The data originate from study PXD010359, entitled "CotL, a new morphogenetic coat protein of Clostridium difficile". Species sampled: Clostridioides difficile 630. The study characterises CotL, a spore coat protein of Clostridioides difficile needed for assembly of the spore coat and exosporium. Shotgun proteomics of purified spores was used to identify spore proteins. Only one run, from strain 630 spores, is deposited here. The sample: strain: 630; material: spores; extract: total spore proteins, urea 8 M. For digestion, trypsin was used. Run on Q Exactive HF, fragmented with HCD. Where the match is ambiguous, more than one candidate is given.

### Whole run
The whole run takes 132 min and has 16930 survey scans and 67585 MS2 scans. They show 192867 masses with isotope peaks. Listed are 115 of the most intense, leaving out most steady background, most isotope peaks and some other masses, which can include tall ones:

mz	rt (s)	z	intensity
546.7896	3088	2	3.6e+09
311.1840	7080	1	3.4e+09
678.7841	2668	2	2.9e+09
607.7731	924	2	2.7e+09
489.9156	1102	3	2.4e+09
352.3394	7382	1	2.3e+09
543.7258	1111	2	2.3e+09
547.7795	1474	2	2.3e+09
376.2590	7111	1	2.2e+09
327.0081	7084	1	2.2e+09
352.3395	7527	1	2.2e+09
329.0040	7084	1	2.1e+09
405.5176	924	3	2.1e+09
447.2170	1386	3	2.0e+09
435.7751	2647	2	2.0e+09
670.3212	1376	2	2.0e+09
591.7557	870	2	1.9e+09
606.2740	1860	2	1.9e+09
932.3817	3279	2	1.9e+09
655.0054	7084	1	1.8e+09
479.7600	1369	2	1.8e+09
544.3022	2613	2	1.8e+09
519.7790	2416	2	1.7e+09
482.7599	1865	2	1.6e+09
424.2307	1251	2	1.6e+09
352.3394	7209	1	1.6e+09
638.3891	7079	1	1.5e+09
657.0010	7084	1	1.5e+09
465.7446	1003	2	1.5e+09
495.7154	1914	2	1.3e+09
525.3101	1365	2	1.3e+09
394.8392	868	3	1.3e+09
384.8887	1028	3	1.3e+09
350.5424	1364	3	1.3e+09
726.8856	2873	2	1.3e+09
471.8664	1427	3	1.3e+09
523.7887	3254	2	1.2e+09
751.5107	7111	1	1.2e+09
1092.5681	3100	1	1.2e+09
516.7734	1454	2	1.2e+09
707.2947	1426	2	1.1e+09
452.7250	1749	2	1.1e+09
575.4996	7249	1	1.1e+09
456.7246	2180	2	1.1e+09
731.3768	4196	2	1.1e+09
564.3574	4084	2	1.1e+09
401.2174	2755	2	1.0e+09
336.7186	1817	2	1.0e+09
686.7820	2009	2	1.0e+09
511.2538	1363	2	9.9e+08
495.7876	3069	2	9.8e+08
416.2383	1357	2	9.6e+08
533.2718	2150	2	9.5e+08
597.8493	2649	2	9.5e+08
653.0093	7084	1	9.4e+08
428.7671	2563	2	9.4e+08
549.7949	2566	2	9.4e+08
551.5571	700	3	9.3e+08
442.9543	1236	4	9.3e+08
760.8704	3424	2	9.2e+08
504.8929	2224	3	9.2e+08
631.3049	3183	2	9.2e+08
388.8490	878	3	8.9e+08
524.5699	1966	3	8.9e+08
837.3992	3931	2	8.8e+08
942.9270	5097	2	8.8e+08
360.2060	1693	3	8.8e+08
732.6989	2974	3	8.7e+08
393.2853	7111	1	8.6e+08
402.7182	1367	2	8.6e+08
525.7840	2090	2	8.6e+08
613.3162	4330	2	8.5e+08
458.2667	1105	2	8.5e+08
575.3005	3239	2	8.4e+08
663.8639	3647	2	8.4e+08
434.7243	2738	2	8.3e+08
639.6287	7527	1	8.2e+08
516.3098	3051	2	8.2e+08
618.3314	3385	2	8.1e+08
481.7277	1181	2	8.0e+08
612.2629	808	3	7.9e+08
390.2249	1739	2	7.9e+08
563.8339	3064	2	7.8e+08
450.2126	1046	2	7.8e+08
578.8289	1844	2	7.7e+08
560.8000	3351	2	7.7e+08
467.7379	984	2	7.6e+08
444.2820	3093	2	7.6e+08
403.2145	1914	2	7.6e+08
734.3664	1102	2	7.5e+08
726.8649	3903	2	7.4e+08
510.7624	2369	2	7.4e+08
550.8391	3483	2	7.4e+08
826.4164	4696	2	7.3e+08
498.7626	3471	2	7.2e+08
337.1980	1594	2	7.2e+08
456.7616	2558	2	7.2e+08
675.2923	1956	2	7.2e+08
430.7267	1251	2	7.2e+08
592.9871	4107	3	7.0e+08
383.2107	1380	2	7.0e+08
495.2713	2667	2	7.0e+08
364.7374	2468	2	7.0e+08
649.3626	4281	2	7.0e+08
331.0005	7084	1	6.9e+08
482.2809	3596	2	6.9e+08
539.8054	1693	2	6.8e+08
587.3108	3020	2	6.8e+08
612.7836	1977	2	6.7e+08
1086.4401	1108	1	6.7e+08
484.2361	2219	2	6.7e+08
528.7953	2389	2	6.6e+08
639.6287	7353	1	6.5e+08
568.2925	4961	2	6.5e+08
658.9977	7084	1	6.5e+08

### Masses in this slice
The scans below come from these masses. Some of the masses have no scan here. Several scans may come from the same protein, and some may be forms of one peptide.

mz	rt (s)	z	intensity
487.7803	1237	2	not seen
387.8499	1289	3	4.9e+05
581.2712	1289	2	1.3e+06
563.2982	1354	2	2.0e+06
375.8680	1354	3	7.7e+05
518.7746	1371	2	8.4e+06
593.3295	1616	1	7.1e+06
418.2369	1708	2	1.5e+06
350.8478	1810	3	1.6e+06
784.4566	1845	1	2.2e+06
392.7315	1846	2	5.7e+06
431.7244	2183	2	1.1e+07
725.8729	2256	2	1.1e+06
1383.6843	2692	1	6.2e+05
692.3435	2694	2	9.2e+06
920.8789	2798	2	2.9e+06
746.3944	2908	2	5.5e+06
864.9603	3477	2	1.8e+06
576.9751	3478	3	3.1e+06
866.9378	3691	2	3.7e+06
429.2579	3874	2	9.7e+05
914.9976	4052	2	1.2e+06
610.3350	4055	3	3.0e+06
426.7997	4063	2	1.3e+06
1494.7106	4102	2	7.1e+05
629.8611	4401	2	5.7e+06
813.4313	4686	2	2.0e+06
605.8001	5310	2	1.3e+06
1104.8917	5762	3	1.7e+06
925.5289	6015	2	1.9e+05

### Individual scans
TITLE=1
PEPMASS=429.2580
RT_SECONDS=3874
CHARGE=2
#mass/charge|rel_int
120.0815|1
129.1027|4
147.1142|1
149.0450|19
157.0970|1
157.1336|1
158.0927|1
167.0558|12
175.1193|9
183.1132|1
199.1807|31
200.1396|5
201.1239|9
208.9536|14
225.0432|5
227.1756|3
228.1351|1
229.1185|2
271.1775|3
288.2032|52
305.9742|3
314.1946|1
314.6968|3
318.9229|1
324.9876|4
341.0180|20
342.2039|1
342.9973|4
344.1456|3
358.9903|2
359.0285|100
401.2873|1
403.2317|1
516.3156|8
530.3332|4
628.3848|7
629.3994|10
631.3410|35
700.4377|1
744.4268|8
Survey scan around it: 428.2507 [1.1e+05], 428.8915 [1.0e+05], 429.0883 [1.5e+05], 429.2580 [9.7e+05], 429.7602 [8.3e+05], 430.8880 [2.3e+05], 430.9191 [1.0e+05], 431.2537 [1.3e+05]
Best hit: LIDLDIR
ID confidence: very likely, 95%
Protein: Transcriptional regulator, sigma-54-dependent (CD630_31860, Q181V1)
Assignments:
- 158.0927: y1-NH3
- 175.1193: y1
- 199.1807: a2
- 227.1756: b2
- 271.1775: y2-NH3
- 288.2032: y2
- 342.2039: b3
- 344.1456: DLD internal
- 403.2317: y3
- 516.3156: y4
- 631.3410: y5
- 744.4268: y6

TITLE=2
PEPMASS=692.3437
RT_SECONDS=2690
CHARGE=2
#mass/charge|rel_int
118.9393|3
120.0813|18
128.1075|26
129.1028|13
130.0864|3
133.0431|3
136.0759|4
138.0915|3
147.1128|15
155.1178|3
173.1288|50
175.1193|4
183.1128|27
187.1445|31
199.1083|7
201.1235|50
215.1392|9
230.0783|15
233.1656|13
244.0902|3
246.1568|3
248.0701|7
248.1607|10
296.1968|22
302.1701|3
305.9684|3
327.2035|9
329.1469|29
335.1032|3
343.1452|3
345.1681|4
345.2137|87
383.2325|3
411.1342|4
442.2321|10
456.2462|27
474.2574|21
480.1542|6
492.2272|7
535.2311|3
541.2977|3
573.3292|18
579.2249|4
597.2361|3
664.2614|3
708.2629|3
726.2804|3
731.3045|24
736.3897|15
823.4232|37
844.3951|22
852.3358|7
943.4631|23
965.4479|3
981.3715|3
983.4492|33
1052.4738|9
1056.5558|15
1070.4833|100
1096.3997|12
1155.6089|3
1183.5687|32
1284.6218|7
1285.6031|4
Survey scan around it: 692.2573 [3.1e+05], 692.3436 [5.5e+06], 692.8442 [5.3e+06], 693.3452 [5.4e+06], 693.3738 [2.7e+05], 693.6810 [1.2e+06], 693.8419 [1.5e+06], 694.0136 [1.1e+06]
Best hit: VTISC[+57.0215]SYVEPTK
ID confidence: near certain, 99%
Protein: DUF1002 domain-containing protein (CD630_14960, Q18C18)
Assignments:
- 129.1028: y1-H2O
- 130.0864: y1-NH3
- 133.0431: immonium C(cam)
- 136.0759: immonium Y
- 147.1128: y1
- 173.1288: a2
- 183.1128: b2-H2O
- 187.1445: TI-CO internal
- 199.1083: PT internal
- 201.1235: b2
- 215.1392: TI internal
- 248.0701: SC[+57.0215] internal
- 248.1607: y2
- 296.1968: b3-H2O
- 302.1701: TIS internal
- 327.2035: y3-H2O
- 335.1032: SC[+57.0215]S internal
- 345.2137: y3
- 383.2325: b4-H2O
- 411.1342: C[+57.0215]SY internal
- 456.2462: y4-H2O
- 474.2574: y4
- 492.2272: y8(2+)
- 573.3292: y5
- 736.3897: y6
- 823.4232: y7
- 965.4479: y8-H2O
- 983.4492: y8
- 1052.4738: y9-H2O
- 1070.4833: y9
- 1183.5687: y10
- 1284.6218: y11

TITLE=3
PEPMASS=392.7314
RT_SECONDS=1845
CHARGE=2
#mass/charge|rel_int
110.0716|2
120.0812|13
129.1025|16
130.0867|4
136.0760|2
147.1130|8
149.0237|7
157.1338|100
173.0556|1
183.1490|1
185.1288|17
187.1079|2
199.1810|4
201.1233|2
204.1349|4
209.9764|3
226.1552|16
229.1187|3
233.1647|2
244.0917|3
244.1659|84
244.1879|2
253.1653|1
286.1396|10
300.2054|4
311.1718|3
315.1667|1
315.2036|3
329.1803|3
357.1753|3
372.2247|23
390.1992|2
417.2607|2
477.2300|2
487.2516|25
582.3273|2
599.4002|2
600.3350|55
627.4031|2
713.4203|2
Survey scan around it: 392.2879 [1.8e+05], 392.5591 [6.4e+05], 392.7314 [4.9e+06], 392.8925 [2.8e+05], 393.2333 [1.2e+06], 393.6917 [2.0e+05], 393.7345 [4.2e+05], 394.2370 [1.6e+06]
Best hit: AIIDGAPK
ID confidence: near certain, 99%
Protein: Large ribosomal subunit protein bL28 (rpmB, Q182Q0)
Assignments:
- 129.1025: y1-H2O
- 130.0867: y1-NH3
- 147.1130: y1
- 157.1338: a2
- 173.0556: DG internal
- 185.1288: b2
- 201.1233: ID-CO internal
- 226.1552: y2-H2O
- 229.1187: ID internal
- 244.0917: DGA internal
- 244.1659: y2
- 286.1396: IDG internal
- 315.2036: y3
- 357.1753: IDGA internal
- 372.2247: y4
- 487.2516: y5
- 582.3273: y6-H2O
- 600.3350: y6
- 713.4203: y7

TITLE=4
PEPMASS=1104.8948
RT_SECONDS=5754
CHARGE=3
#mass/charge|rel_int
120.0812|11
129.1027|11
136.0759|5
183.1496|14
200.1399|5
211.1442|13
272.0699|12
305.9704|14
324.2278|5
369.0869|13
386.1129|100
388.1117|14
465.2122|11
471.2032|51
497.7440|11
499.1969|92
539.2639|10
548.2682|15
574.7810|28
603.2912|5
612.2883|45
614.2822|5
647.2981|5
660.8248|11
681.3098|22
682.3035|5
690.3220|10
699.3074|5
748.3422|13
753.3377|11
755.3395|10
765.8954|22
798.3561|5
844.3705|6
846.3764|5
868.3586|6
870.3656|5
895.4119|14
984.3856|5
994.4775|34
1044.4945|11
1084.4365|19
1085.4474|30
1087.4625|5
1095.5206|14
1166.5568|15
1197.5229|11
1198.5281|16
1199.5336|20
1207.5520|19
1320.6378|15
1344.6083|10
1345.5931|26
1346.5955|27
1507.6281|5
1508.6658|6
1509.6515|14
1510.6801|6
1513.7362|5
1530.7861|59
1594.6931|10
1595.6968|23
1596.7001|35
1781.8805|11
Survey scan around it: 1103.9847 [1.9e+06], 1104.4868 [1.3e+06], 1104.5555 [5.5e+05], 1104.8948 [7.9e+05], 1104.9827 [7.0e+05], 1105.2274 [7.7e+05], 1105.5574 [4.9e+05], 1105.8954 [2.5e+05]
Best hit: no confident match

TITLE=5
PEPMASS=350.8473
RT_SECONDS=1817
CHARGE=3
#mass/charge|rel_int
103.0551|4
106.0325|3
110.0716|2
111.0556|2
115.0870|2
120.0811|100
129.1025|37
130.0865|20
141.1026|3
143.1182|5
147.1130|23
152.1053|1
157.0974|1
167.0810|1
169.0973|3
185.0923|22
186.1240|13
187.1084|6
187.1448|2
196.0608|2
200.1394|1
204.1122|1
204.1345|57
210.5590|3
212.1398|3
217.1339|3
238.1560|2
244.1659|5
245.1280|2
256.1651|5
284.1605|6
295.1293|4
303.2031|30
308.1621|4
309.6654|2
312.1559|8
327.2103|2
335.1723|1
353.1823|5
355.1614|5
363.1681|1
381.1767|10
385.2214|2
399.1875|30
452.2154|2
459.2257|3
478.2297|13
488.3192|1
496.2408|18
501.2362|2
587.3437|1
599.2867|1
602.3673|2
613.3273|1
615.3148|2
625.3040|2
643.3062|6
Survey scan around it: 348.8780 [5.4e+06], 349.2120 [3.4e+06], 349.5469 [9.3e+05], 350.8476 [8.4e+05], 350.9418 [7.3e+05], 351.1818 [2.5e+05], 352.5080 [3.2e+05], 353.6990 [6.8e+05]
Best hit: no confident match

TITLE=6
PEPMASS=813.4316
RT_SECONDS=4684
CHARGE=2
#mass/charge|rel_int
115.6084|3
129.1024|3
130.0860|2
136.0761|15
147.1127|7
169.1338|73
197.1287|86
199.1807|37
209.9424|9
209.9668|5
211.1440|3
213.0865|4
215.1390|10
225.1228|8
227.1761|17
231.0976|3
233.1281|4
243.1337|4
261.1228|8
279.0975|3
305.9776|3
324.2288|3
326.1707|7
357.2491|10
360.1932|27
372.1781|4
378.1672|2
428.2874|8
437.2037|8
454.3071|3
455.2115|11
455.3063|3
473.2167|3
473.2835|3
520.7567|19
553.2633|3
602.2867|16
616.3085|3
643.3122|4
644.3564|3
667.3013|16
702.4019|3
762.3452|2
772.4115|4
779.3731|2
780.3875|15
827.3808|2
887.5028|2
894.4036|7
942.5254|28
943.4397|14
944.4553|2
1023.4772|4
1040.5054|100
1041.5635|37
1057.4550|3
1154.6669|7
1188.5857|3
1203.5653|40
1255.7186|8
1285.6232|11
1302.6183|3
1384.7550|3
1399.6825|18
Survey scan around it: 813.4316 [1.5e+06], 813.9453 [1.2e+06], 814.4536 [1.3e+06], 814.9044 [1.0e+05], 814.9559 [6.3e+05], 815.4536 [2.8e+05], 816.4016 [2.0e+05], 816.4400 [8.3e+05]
Best hit: IIPVYPYINQYDK
ID confidence: near certain, 99%
Protein: Transcriptional regulator, sigma-54-dependent (CD630_31860, Q181V1)
Assignments:
- 129.1024: y1-H2O
- 130.0860: y1-NH3
- 136.0761: immonium Y
- 147.1127: y1
- 169.1338: PV-CO internal
- 197.1287: PV internal
- 199.1807: a2
- 211.1440: IP internal
- 227.1761: b2
- 233.1281: YP-CO internal
- 261.1228: YP internal
- 279.0975: YD internal
- 324.2288: b3
- 360.1932: PVY internal
- 520.7567: y8(2+)
- 553.2633: y4
- 602.2867: y9(2+)
- 616.3085: PYINQ internal
- 643.3122: y10-NH3(2+)
- 667.3013: y5
- 779.3731: PYINQY internal
- 780.3875: y6
- 943.4397: y7
- 1023.4772: y8-NH3
- 1040.5054: y8
- 1203.5653: y9
- 1285.6232: y10-NH3
- 1302.6183: y10
- 1399.6825: y11

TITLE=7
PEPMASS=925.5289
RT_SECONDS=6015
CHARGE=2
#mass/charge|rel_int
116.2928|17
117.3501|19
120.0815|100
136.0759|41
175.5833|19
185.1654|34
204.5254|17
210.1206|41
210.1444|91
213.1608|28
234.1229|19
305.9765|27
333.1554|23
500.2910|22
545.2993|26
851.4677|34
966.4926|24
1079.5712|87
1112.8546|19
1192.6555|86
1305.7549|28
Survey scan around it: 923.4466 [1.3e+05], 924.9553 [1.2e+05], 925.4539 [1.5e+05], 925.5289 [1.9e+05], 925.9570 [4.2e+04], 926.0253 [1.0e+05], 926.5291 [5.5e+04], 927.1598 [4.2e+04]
Best hit: LVANFIIIDTFNQTLK
ID confidence: very likely, 90%
Protein: Cobalt-precorrin-6Y C(15)-methyltransferase (cbiT, Q180S6)
Assignments:
- 120.0815: immonium F
- 185.1654: a2
- 213.1608: b2
- 333.1554: ANF internal
- 545.2993: b5
- 851.4677: y7
- 966.4926: y8
- 1079.5712: y9
- 1192.6555: y10
- 1305.7549: y11

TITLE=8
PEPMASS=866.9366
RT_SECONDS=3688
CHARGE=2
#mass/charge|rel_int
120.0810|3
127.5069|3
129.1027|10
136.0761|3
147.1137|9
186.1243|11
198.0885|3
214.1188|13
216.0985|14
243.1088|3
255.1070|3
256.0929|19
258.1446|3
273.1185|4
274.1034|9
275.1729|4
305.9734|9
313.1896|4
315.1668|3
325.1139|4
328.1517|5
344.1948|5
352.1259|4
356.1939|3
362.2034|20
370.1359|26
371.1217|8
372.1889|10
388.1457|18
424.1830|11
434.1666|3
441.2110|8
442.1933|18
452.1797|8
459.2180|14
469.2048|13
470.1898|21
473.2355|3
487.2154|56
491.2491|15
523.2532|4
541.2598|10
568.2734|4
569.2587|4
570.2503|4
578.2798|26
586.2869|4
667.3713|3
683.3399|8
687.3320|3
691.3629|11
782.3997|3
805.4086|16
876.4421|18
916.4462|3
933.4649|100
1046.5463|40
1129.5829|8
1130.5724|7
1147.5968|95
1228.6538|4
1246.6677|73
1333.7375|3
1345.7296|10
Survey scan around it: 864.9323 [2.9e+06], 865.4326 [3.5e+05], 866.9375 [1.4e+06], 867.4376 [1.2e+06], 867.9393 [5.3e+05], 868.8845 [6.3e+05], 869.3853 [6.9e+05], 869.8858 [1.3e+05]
Best hit: DGTNVVTLGANLSESQK
ID confidence: near certain, 99%
Protein: DUF1002 domain-containing protein (CD630_14960, Q18C18)
Assignments:
- 129.1027: y1-H2O
- 147.1137: y1
- 186.1243: NV-CO internal
- 198.0885: TN-H2O internal
- 214.1188: NV internal
- 216.0985: TN internal
- 243.1088: GAN internal
- 255.1070: GTN-H2O internal
- 256.0929: b3-H2O
- 258.1446: y2-NH3
- 273.1185: GTN internal
- 274.1034: b3
- 275.1729: y2
- 313.1896: NVV internal
- 315.1668: TNV internal
- 344.1948: y3-H2O
- 356.1939: LGAN internal
- 362.2034: y3
- 370.1359: b4-H2O
- 371.1217: b4-NH3
- 372.1889: GTNV internal
- 388.1457: b4
- 459.2180: a5
- 469.2048: b5-H2O
- 470.1898: b5-NH3
- 473.2355: y4-H2O
- 487.2154: b5
- 491.2491: y4
- 568.2734: b6-H2O
- 569.2587: b6-NH3
- 578.2798: y5
- 586.2869: b6
- 687.3320: b7
- 691.3629: y6
- 782.3997: b8-H2O
- 805.4086: y7
- 876.4421: y8
- 916.4462: y9-NH3
- 933.4649: y9
- 1046.5463: y10
- 1129.5829: y11-H2O
- 1130.5724: y11-NH3
- 1147.5968: y11
- 1228.6538: y12-H2O
- 1246.6677: y12
- 1345.7296: y13

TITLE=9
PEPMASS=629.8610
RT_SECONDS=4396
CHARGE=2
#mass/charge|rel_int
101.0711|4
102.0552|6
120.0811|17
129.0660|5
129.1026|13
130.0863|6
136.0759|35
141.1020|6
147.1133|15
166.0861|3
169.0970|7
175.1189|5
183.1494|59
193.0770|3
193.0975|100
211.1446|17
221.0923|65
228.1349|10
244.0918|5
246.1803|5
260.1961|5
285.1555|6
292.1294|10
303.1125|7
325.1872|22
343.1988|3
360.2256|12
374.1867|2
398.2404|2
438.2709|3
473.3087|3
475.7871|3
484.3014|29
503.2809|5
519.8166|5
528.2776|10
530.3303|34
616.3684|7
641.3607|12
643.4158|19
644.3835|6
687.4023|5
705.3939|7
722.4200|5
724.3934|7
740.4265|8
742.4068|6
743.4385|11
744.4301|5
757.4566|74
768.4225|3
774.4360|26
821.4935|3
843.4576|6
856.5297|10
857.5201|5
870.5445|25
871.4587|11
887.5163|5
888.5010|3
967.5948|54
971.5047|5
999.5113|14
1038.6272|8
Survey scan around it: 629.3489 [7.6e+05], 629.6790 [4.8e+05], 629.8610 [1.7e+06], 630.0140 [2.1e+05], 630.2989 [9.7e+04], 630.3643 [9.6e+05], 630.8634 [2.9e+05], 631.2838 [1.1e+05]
Best hit: GYAPINLGLNVK
ID confidence: near certain, 99%
Protein: Cobalt-precorrin-6Y C(15)-methyltransferase (cbiT, Q180S6)
Assignments:
- 129.1026: y1-H2O
- 130.0863: y1-NH3
- 136.0759: immonium Y
- 141.1020: AP-CO internal
- 147.1133: y1
- 169.0970: AP internal
- 183.1494: PI-CO internal
- 193.0975: a2
- 211.1446: PI internal
- 221.0923: b2
- 228.1349: IN internal
- 246.1803: y2
- 285.1555: NLG internal
- 292.1294: b3
- 325.1872: PIN internal
- 343.1988: y3-NH3
- 360.2256: y3
- 398.2404: INLG internal
- 438.2709: PINL internal
- 473.3087: y4
- 475.7871: y9-NH3(2+)
- 484.3014: y9(2+)
- 519.8166: y10(2+)
- 530.3303: y5
- 643.4158: y6
- 740.4265: y7-NH3
- 757.4566: y7
- 870.5445: y8
- 967.5948: y9
- 1038.6272: y10

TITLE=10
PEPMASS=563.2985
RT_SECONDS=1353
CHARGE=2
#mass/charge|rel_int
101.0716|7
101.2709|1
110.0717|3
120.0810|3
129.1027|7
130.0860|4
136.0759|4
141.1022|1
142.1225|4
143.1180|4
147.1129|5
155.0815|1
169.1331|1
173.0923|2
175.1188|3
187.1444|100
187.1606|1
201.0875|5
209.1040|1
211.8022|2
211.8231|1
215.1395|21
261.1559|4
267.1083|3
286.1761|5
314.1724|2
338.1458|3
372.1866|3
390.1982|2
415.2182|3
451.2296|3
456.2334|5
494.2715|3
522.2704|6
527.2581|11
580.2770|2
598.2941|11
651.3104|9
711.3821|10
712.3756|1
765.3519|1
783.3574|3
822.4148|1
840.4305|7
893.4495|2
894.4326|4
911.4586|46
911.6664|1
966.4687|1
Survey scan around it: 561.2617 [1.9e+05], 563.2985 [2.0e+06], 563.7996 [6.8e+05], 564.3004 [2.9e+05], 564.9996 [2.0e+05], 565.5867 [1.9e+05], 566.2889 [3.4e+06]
Best hit: TIAEIAHENK
ID confidence: near certain, 99%
Protein: homocysteine desulfhydrase (mdeA, Q181I0)
Assignments:
- 110.0717: immonium H
- 129.1027: y1-H2O
- 130.0860: y1-NH3
- 147.1129: y1
- 173.0923: AE-CO internal
- 187.1444: a2
- 201.0875: AE internal
- 209.1040: AH internal
- 215.1395: b2
- 261.1559: y2
- 267.1083: HE internal
- 286.1761: b3
- 314.1724: IAE internal
- 338.1458: AHE internal
- 372.1866: y3-H2O
- 390.1982: y3
- 415.2182: b4
- 451.2296: EIAH internal
- 456.2334: y8(2+)
- 527.2581: y4
- 598.2941: y5
- 711.3821: y6
- 822.4148: y7-H2O
- 893.4495: y8-H2O
- 894.4326: y8-NH3
- 911.4586: y8

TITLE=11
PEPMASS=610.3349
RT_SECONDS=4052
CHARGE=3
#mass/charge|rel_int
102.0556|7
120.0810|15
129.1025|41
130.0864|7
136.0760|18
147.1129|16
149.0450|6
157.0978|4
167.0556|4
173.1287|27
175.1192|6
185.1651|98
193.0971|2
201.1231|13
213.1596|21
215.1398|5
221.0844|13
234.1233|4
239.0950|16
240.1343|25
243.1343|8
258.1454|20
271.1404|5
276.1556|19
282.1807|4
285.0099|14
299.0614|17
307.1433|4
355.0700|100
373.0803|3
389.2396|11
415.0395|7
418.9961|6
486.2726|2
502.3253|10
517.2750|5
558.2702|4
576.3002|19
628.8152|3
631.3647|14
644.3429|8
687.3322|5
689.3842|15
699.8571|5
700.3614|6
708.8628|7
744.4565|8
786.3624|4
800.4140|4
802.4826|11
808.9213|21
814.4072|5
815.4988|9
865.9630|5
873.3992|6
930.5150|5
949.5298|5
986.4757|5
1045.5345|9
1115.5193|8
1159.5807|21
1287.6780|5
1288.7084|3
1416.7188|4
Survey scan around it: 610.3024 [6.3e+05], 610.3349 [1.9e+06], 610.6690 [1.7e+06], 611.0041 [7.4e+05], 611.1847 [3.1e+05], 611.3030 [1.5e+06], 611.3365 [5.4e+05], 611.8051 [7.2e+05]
Best hit: VISIEKNDDAIELIEK
ID confidence: near certain, 99%
Protein: Cobalt-precorrin-6Y C(15)-methyltransferase (cbiT, Q180S6)
Assignments:
- 102.0556: immonium E
- 129.1025: y1-H2O
- 130.0864: y1-NH3
- 147.1129: y1
- 173.1287: IS-CO internal
- 185.1651: a2
- 201.1231: IS internal
- 213.1596: b2
- 215.1398: IE-CO internal
- 243.1343: IE internal
- 258.1454: y2-H2O
- 276.1556: y2
- 282.1807: b3-H2O
- 389.2396: y3
- 502.3253: y4
- 631.3647: y5
- 644.3429: y11(2+)
- 699.8571: y12-H2O(2+)
- 700.3614: y12-H2O(2+)+i
- 708.8628: y12(2+)
- 744.4565: y6
- 800.4140: y14-NH3(2+)
- 808.9213: y14(2+)
- 930.5150: y8
- 1045.5345: y9
- 1159.5807: y10
- 1287.6780: y11
- 1416.7188: y12

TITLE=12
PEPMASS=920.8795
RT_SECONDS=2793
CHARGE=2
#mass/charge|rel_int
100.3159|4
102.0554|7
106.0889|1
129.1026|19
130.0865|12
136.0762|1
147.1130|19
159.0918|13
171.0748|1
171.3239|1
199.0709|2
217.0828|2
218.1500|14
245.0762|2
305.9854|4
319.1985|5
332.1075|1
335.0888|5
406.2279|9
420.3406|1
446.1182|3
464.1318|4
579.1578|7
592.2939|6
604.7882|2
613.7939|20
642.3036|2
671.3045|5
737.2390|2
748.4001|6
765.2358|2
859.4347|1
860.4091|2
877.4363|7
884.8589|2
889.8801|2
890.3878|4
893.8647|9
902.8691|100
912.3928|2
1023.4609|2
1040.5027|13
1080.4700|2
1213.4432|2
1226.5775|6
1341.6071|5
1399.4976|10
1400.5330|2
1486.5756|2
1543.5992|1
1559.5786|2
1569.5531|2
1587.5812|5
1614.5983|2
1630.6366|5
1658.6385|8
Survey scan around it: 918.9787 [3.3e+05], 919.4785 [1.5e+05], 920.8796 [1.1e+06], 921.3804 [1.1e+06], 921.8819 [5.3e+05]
Best hit: unknown

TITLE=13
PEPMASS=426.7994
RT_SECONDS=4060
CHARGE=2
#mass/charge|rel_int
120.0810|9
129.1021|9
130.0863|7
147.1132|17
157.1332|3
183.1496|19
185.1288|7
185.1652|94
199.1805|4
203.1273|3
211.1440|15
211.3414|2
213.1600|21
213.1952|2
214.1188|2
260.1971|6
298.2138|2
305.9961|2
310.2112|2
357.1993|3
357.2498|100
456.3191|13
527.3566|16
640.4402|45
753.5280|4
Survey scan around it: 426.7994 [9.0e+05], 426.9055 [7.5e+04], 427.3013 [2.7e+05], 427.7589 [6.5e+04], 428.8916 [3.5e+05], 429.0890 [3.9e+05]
Best hit: VIIAVPIK
ID confidence: near certain, 99%
Protein: Transcriptional regulator, sigma-54-dependent (CD630_31860, Q181V1)
Assignments:
- 129.1021: y1-H2O
- 130.0863: y1-NH3
- 147.1132: y1
- 157.1332: IA-CO internal
- 183.1496: PI-CO internal
- 185.1288: IA internal
- 185.1652: a2
- 211.1440: PI internal
- 213.1600: b2
- 260.1971: y2
- 298.2138: IIA internal
- 310.2112: VPI internal
- 357.2498: y3
- 456.3191: y4
- 527.3566: y5
- 640.4402: y6
- 753.5280: y7

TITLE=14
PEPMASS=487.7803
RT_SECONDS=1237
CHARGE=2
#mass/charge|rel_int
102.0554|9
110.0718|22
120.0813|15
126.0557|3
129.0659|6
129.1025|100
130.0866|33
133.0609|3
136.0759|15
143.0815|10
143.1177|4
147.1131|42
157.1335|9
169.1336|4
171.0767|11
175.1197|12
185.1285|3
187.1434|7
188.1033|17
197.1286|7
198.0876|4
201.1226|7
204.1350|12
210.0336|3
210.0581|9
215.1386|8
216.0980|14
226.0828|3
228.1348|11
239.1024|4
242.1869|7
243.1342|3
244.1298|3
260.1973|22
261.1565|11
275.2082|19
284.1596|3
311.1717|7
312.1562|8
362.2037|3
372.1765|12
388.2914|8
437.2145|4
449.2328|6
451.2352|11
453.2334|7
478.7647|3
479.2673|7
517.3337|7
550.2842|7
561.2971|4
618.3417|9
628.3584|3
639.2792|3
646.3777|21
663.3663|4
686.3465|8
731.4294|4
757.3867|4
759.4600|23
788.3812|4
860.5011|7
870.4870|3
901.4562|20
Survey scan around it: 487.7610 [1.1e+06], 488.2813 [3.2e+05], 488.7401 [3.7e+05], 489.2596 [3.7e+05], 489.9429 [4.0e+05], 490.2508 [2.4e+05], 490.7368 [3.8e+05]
Best hit: NTLEEIKK
ID confidence: near certain, 99%
Protein: Coproporphyrinogen III oxidase (hemZ, Q183H7)
Assignments:
- 102.0554: immonium E
- 129.1025: y1-H2O
- 130.0866: y1-NH3
- 147.1131: y1
- 188.1033: a2
- 198.0876: b2-H2O
- 216.0980: b2
- 275.2082: y2
- 311.1717: b3-H2O
- 312.1562: b3-NH3
- 372.1765: LEE internal
- 388.2914: y3
- 479.2673: p-NH3(2+)
- 517.3337: y4
- 646.3777: y5
- 759.4600: y6
- 860.5011: y7

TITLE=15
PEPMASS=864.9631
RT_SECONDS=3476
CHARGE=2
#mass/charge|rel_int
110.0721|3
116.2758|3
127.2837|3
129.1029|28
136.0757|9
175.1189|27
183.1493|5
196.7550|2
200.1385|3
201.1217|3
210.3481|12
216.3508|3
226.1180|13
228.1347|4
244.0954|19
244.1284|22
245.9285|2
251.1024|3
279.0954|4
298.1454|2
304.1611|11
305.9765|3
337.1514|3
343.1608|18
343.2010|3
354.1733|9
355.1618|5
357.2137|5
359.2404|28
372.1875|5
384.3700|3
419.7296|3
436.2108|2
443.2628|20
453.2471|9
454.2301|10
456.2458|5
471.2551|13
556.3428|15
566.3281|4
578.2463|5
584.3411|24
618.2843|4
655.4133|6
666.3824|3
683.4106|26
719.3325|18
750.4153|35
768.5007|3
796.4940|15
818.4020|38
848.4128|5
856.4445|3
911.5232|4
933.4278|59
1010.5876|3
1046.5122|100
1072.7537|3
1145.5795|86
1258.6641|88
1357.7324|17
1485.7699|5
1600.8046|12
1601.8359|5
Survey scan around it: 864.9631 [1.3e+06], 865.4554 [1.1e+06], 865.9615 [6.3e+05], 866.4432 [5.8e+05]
Best hit: KDQVLVLDVTNAEER
ID confidence: near certain, 99%
Protein: DUF1002 domain-containing protein (CD630_14960, Q18C18)
Assignments:
- 175.1189: y1
- 200.1385: QV-CO internal
- 201.1217: VT internal
- 226.1180: b2-H2O
- 228.1347: QV internal
- 244.1284: b2
- 304.1611: y2
- 343.1608: DQV internal
- 354.1733: b3-H2O
- 355.1618: b3-NH3
- 372.1875: b3
- 443.2628: a4
- 453.2471: b4-H2O
- 454.2301: b4-NH3
- 456.2458: DQVL internal
- 471.2551: b4
- 556.3428: a5
- 566.3281: b5-H2O
- 584.3411: b5
- 618.2843: y5
- 655.4133: a6
- 666.3824: b6-NH3
- 683.4106: b6
- 719.3325: y6
- 768.5007: a7
- 796.4940: b7
- 818.4020: y7
- 856.4445: p-NH3(2+)
- 911.5232: b8
- 933.4278: y8
- 1010.5876: b9
- 1046.5122: y9
- 1145.5795: y10
- 1258.6641: y11
- 1357.7324: y12
- 1600.8046: y14

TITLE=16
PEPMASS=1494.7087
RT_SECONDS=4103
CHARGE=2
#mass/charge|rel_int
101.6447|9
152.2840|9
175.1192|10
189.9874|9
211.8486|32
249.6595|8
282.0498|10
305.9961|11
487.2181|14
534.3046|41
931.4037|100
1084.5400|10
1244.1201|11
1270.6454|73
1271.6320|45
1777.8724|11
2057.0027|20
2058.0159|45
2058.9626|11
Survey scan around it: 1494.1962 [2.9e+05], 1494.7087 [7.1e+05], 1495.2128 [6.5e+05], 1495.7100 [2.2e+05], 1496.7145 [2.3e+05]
Best hit: unidentified

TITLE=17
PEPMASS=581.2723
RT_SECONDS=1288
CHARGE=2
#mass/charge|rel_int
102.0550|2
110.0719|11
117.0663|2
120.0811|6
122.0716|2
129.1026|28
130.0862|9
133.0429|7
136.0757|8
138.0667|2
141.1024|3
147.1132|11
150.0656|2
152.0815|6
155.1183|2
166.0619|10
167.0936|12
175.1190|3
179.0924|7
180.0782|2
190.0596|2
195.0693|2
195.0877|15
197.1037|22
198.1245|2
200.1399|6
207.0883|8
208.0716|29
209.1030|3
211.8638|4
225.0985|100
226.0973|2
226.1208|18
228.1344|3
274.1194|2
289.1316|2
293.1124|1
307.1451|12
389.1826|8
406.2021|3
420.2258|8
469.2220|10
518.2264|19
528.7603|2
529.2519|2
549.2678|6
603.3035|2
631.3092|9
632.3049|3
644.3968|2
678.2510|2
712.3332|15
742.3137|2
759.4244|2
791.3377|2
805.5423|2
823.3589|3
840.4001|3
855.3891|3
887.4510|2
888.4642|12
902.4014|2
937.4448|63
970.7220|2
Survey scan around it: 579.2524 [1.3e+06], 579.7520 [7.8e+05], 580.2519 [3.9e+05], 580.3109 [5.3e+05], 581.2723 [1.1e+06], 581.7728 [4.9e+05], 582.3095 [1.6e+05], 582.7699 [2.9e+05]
Best hit: SHPQYELC[+57.0215]K
ID confidence: near certain, 99%
Protein: homocysteine desulfhydrase (mdeA, Q181I0)
Assignments:
- 102.0550: immonium E
- 110.0719: immonium H
- 129.1026: y1-H2O
- 130.0862: y1-NH3
- 133.0429: immonium C(cam)
- 136.0757: immonium Y
- 147.1132: y1
- 197.1037: a2
- 198.1245: PQ-CO internal
- 207.0883: b2-H2O
- 225.0985: b2
- 226.1208: PQ internal
- 274.1194: LC[+57.0215] internal
- 289.1316: y2-H2O
- 293.1124: YE internal
- 307.1451: y2
- 389.1826: PQY internal
- 420.2258: y3
- 469.2220: y7(2+)
- 518.2264: PQYE internal
- 528.7603: y8-H2O(2+)
- 529.2519: y8-NH3(2+)
- 549.2678: y4
- 631.3092: PQYEL internal
- 712.3332: y5
- 742.3137: b6
- 791.3377: PQYELC[+57.0215] internal
- 823.3589: y6-NH3
- 840.4001: y6
- 855.3891: b7
- 937.4448: y7

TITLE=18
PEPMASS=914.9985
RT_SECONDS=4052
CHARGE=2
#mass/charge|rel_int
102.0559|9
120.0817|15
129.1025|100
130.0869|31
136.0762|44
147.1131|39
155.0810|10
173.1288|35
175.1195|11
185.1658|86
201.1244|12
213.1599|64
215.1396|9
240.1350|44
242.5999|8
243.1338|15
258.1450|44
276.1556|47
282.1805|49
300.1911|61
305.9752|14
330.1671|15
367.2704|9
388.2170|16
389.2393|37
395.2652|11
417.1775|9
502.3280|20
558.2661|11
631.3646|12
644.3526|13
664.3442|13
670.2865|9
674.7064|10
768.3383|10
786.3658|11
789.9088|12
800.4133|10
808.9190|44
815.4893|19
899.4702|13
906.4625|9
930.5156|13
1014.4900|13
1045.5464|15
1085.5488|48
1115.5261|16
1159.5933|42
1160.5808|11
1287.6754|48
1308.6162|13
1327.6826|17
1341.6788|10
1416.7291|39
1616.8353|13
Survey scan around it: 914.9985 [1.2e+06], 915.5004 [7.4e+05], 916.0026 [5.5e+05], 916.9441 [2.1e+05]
Same neutral mass as scan 11, at another charge and at about the same time. The peaks in common include scan 11's y5, y8, y9, y10, y11, y11(2+), y12 and y14(2+).
Best hit: VISIEKNDDAIELIEK
ID confidence: near certain, 99%
Protein: Cobalt-precorrin-6Y C(15)-methyltransferase (cbiT, Q180S6)
Assignments:
- 102.0559: immonium E
- 129.1025: y1-H2O
- 130.0869: y1-NH3
- 147.1131: y1
- 173.1288: IS-CO internal
- 185.1658: a2
- 201.1244: IS internal
- 213.1599: b2
- 215.1396: IE-CO internal
- 243.1338: IE internal
- 258.1450: y2-H2O
- 276.1556: y2
- 282.1805: b3-H2O
- 300.1911: b3
- 330.1671: SIE internal
- 389.2393: y3
- 395.2652: b4-H2O
- 502.3280: y4
- 631.3646: y5
- 644.3526: y11(2+)
- 664.3442: b12(2+)
- 800.4133: y14-NH3(2+)
- 808.9190: y14(2+)
- 815.4893: y7
- 899.4702: b8
- 930.5156: y8
- 1014.4900: b9
- 1045.5464: y9
- 1085.5488: b10
- 1159.5933: y10
- 1287.6754: y11
- 1327.6826: b12
- 1416.7291: y12
- 1616.8353: y14

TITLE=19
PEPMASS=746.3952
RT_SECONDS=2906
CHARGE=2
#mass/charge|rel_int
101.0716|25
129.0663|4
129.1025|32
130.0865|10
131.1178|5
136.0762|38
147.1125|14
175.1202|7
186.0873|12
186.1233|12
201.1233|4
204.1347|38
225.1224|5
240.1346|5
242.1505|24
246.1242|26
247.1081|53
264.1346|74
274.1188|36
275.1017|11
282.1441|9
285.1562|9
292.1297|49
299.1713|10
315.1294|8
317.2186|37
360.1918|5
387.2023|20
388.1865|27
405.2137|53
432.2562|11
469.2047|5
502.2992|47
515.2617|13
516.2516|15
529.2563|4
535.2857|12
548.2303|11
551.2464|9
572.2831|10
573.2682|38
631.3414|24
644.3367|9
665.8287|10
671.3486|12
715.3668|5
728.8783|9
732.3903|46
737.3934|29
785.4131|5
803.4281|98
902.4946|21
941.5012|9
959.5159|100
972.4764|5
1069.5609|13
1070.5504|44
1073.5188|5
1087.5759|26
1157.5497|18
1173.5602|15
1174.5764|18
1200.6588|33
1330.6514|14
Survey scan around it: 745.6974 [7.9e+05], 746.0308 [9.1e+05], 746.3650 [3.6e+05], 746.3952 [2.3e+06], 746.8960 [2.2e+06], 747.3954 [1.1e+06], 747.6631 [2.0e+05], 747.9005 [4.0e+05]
Best hit: QYLQGVATEGQLGK
ID confidence: near certain, 99%
Protein: DUF1002 domain-containing protein (CD630_14960, Q18C18)
Assignments:
- 101.0716: a1
- 129.1025: y1-H2O
- 130.0865: y1-NH3
- 136.0762: immonium Y
- 147.1125: y1
- 186.0873: QG internal
- 186.1233: y2-H2O
- 204.1347: y2
- 242.1505: LQ internal
- 264.1346: a2
- 274.1188: b2-H2O
- 275.1017: b2-NH3
- 285.1562: QGV internal
- 292.1297: b2
- 299.1713: LQG internal
- 315.1294: EGQ internal
- 317.2186: y3
- 387.2023: b3-H2O
- 388.1865: b3-NH3
- 405.2137: b3
- 502.2992: y5
- 515.2617: b4-H2O
- 535.2857: y11-H2O(2+)
- 572.2831: b5-H2O
- 573.2682: b5-NH3
- 631.3414: y6
- 671.3486: b6-H2O
- 715.3668: y7-NH3
- 732.3903: y7
- 737.3934: p-H2O(2+)
- 785.4131: y8-H2O
- 803.4281: y8
- 902.4946: y9
- 941.5012: y10-H2O
- 959.5159: y10
- 972.4764: b9-H2O
- 1069.5609: y11-H2O
- 1070.5504: y11-NH3
- 1087.5759: y11
- 1157.5497: b11-H2O
- 1200.6588: y12

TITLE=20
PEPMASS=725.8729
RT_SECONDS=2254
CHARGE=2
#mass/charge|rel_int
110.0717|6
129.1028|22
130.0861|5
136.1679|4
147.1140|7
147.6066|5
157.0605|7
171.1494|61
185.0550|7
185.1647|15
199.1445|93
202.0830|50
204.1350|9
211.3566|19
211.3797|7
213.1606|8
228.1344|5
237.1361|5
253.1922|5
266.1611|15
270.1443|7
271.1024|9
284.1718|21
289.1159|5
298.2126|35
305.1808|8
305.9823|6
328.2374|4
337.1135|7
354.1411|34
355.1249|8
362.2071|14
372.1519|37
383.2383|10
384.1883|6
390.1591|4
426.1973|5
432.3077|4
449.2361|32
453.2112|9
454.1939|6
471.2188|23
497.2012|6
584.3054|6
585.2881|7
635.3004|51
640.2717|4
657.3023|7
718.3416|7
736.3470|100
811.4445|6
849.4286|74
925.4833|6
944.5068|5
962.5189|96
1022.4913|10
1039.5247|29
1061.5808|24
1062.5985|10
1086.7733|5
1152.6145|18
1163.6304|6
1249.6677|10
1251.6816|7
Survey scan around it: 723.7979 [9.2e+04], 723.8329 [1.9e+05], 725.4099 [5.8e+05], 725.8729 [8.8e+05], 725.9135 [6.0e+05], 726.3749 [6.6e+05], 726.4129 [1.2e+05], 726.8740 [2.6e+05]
Best hit: SNSTVLITGESGTGK
ID confidence: near certain, 99%
Protein: Transcriptional regulator, sigma-54-dependent (CD630_31860, Q181V1)
Assignments:
- 129.1028: y1-H2O
- 130.0861: y1-NH3
- 147.1140: y1
- 185.0550: b2-NH3
- 185.1647: VL-CO internal
- 202.0830: b2
- 204.1350: y2
- 213.1606: VL internal
- 271.1024: b3-H2O
- 289.1159: b3
- 305.1808: y3
- 362.2071: y4
- 372.1519: b4-H2O
- 390.1591: b4
- 449.2361: y5
- 471.2188: b5-H2O
- 584.3054: b6-H2O
- 585.2881: b6-NH3
- 635.3004: y7
- 718.3416: y8-H2O
- 736.3470: y8
- 849.4286: y9
- 944.5068: y10-H2O
- 962.5189: y10
- 1061.5808: y11
- 1249.6677: y13
Likely interfering peptide: VVVLNNSNNIVHK, 2+, precursor 725.41. Ions: b2 199.1445, y2 284.1718, b3 298.2126, y3 383.2383, y7 811.4445, y8 925.4833, y9 1039.5247, y10 1152.6145, y11 1251.6816

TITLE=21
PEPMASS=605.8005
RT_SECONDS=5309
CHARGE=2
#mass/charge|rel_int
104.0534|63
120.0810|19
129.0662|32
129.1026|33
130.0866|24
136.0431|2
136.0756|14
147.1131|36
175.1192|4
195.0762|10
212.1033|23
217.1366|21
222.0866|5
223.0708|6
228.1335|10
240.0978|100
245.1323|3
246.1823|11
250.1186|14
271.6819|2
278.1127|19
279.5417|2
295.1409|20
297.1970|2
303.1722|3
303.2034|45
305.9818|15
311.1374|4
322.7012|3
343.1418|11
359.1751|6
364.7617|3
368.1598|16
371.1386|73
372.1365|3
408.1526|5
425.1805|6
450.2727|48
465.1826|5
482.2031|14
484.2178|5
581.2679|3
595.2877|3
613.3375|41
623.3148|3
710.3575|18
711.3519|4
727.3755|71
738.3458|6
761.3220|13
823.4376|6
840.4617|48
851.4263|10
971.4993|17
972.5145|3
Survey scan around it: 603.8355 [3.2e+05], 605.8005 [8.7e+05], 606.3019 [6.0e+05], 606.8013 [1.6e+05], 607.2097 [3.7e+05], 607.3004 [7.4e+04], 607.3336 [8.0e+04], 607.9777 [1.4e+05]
Best hit: [-17.0265]-QQMLNYFGVK
ID confidence: near certain, 99%
Protein: DUF1002 domain-containing protein (CD630_14960, Q18C18)
Assignments:
- 104.0534: immonium M
- 120.0810: immonium F
- 129.1026: y1-H2O
- 130.0866: y1-NH3
- 136.0756: immonium Y
- 147.1131: y1
- 212.1033: a2
- 217.1366: ML-CO internal
- 222.0866: b2-H2O
- 223.0708: b2-NH3
- 228.1335: LN internal
- 240.0978: b2
- 245.1323: ML internal
- 246.1823: y2
- 250.1186: NY-CO internal
- 278.1127: NY internal
- 303.2034: y3
- 311.1374: YF internal
- 343.1418: a3
- 359.1751: MLN internal
- 368.1598: YFG internal
- 371.1386: b3
- 425.1805: NYF internal
- 450.2727: y4
- 482.2031: NYFG internal
- 484.2178: b4
- 613.3375: y5
- 710.3575: y6-NH3
- 727.3755: y6
- 761.3220: b6
- 823.4376: y7-NH3
- 840.4617: y7
- 971.4993: y8

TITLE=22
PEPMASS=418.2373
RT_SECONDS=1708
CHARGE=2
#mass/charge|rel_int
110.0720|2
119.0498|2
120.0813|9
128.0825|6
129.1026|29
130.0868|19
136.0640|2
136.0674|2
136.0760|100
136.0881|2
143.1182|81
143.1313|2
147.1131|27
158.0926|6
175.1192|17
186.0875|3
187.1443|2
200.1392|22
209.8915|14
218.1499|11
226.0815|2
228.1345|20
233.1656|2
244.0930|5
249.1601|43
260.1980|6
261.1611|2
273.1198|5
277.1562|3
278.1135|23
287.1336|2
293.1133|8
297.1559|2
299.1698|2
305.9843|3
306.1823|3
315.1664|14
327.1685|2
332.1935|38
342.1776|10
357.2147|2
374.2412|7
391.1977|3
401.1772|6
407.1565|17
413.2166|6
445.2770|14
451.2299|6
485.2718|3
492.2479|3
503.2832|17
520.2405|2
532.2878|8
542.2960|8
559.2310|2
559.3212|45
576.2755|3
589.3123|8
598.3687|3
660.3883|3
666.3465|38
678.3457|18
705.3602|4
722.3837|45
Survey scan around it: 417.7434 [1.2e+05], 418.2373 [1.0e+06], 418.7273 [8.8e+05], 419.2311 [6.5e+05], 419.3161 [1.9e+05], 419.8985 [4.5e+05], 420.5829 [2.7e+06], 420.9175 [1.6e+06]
Best hit: IYNINAK
ID confidence: near certain, 99%
Protein: Transcriptional regulator, sigma-54-dependent (CD630_31860, Q181V1)
Assignments:
- 129.1026: y1-H2O
- 130.0868: y1-NH3
- 136.0760: immonium Y
- 147.1131: y1
- 158.0926: NA-CO internal
- 186.0875: NA internal
- 200.1392: y2-H2O
- 218.1499: y2
- 228.1345: NI internal
- 249.1601: a2
- 277.1562: b2
- 278.1135: YN internal
- 299.1698: INA internal
- 315.1664: y3-NH3
- 332.1935: y3
- 342.1776: NIN internal
- 391.1977: b3
- 413.2166: NINA internal
- 445.2770: y4
- 542.2960: y5-NH3
- 559.3212: y5
- 705.3602: y6-NH3
- 722.3837: y6

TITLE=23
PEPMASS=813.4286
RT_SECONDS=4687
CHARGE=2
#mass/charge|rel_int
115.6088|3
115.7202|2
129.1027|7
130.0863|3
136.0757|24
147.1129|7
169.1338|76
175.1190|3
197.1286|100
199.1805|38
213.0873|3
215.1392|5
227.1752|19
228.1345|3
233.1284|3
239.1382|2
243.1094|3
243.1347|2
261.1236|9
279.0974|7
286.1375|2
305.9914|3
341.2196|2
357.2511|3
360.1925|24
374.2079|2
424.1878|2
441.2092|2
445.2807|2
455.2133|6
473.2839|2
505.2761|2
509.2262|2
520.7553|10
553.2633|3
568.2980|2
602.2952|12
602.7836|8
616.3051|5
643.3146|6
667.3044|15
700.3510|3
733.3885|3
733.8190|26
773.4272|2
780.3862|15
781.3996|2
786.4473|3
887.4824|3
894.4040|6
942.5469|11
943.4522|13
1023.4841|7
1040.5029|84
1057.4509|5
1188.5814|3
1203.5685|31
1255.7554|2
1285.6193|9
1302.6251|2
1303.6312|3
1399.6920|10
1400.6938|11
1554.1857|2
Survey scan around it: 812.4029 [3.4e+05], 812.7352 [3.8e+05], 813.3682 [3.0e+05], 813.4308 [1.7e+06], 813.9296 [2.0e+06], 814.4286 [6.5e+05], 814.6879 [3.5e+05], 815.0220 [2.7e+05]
The same precursor as scan 6 and at about the same time. The peaks in common include that scan's y6, y7, y8, y8(2+), y9, y9(2+), y10 and y11.
Best hit: IIPVYPYINQYDK
ID confidence: near certain, 99%
Protein: Transcriptional regulator, sigma-54-dependent (CD630_31860, Q181V1)
Assignments:
- 129.1027: y1-H2O
- 130.0863: y1-NH3
- 136.0757: immonium Y
- 147.1129: y1
- 169.1338: PV-CO internal
- 197.1286: PV internal
- 199.1805: a2
- 227.1752: b2
- 228.1345: IN internal
- 233.1284: YP-CO internal
- 243.1094: NQ internal
- 261.1236: YP internal
- 279.0974: YD internal
- 360.1925: PVY internal
- 374.2079: PYI internal
- 424.1878: YPY internal
- 520.7553: y8(2+)
- 553.2633: y4
- 602.2952: y9(2+)
- 616.3051: PYINQ internal
- 643.3146: y10-NH3(2+)
- 667.3044: y5
- 700.3510: y11(2+)
- 733.3885: PVYPYI internal
- 780.3862: y6
- 943.4522: y7
- 1023.4841: y8-NH3
- 1040.5029: y8
- 1203.5685: y9
- 1285.6193: y10-NH3
- 1302.6251: y10
- 1303.6312: y10+i
- 1399.6920: y11
- 1400.6938: y11+i

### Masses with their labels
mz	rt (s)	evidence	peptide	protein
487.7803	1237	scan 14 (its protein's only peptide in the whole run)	NTLEEIKK	hemZ (rests on one peptide)
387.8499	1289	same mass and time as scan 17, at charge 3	SHPQYELC[+57.0215]K	mdeA
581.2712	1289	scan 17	SHPQYELC[+57.0215]K	mdeA
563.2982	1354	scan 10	TIAEIAHENK	mdeA
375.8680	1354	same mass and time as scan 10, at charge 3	TIAEIAHENK	mdeA
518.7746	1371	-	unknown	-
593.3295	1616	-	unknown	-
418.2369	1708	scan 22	IYNINAK	Transcriptional regulator, sigma-54-dependent (Q181V1)
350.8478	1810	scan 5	unknown	-
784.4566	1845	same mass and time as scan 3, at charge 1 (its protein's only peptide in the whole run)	AIIDGAPK	rpmB (rests on one peptide)
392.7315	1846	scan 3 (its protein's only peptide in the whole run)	AIIDGAPK	rpmB (rests on one peptide)
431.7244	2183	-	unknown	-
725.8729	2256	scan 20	SNSTVLITGESGTGK	Transcriptional regulator, sigma-54-dependent (Q181V1)
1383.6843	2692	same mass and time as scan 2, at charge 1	VTISC[+57.0215]SYVEPTK	DUF1002 domain-containing protein (Q18C18)
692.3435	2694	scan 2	VTISC[+57.0215]SYVEPTK	DUF1002 domain-containing protein (Q18C18)
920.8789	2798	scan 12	unknown	-
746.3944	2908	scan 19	QYLQGVATEGQLGK	DUF1002 domain-containing protein (Q18C18)
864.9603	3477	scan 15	KDQVLVLDVTNAEER	DUF1002 domain-containing protein (Q18C18)
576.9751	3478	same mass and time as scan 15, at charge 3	KDQVLVLDVTNAEER	DUF1002 domain-containing protein (Q18C18)
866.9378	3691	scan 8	DGTNVVTLGANLSESQK	DUF1002 domain-containing protein (Q18C18)
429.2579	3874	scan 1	LIDLDIR	Transcriptional regulator, sigma-54-dependent (Q181V1)
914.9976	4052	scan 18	VISIEKNDDAIELIEK	cbiT
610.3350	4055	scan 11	VISIEKNDDAIELIEK	cbiT
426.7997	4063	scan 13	VIIAVPIK	Transcriptional regulator, sigma-54-dependent (Q181V1)
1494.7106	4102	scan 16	unknown	-
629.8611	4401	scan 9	GYAPINLGLNVK	cbiT
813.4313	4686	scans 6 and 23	IIPVYPYINQYDK	Transcriptional regulator, sigma-54-dependent (Q181V1)
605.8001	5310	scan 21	[-17.0265]-QQMLNYFGVK	DUF1002 domain-containing protein (Q18C18)
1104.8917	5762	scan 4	unknown	-
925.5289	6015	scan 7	LVANFIIIDTFNQTLK	cbiT

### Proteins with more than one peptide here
- Scans 1, 6, 13, 20, 22 and 23: 5 peptides of Transcriptional regulator, sigma-54-dependent (CD630_31860, Q181V1). These scans cover residues 92-99, 224-243, 292-306 and 402-408 of its 601 residues.
- Scans 2, 8, 15, 19 and 21: 5 peptides of DUF1002 domain-containing protein (CD630_14960, Q18C18). These scans cover residues 27-94 of its 391 residues.
- Scans 7, 9, 11 and 18: 3 peptides of Cobalt-precorrin-6Y C(15)-methyltransferase (cbiT, Q180S6). These scans cover residues 57-72, 87-98 and 128-143 of its 191 residues.
- Scans 10 and 17: 2 peptides of homocysteine desulfhydrase (mdeA, Q181I0). These scans cover residues 168-177 and 293-301 of its 384 residues.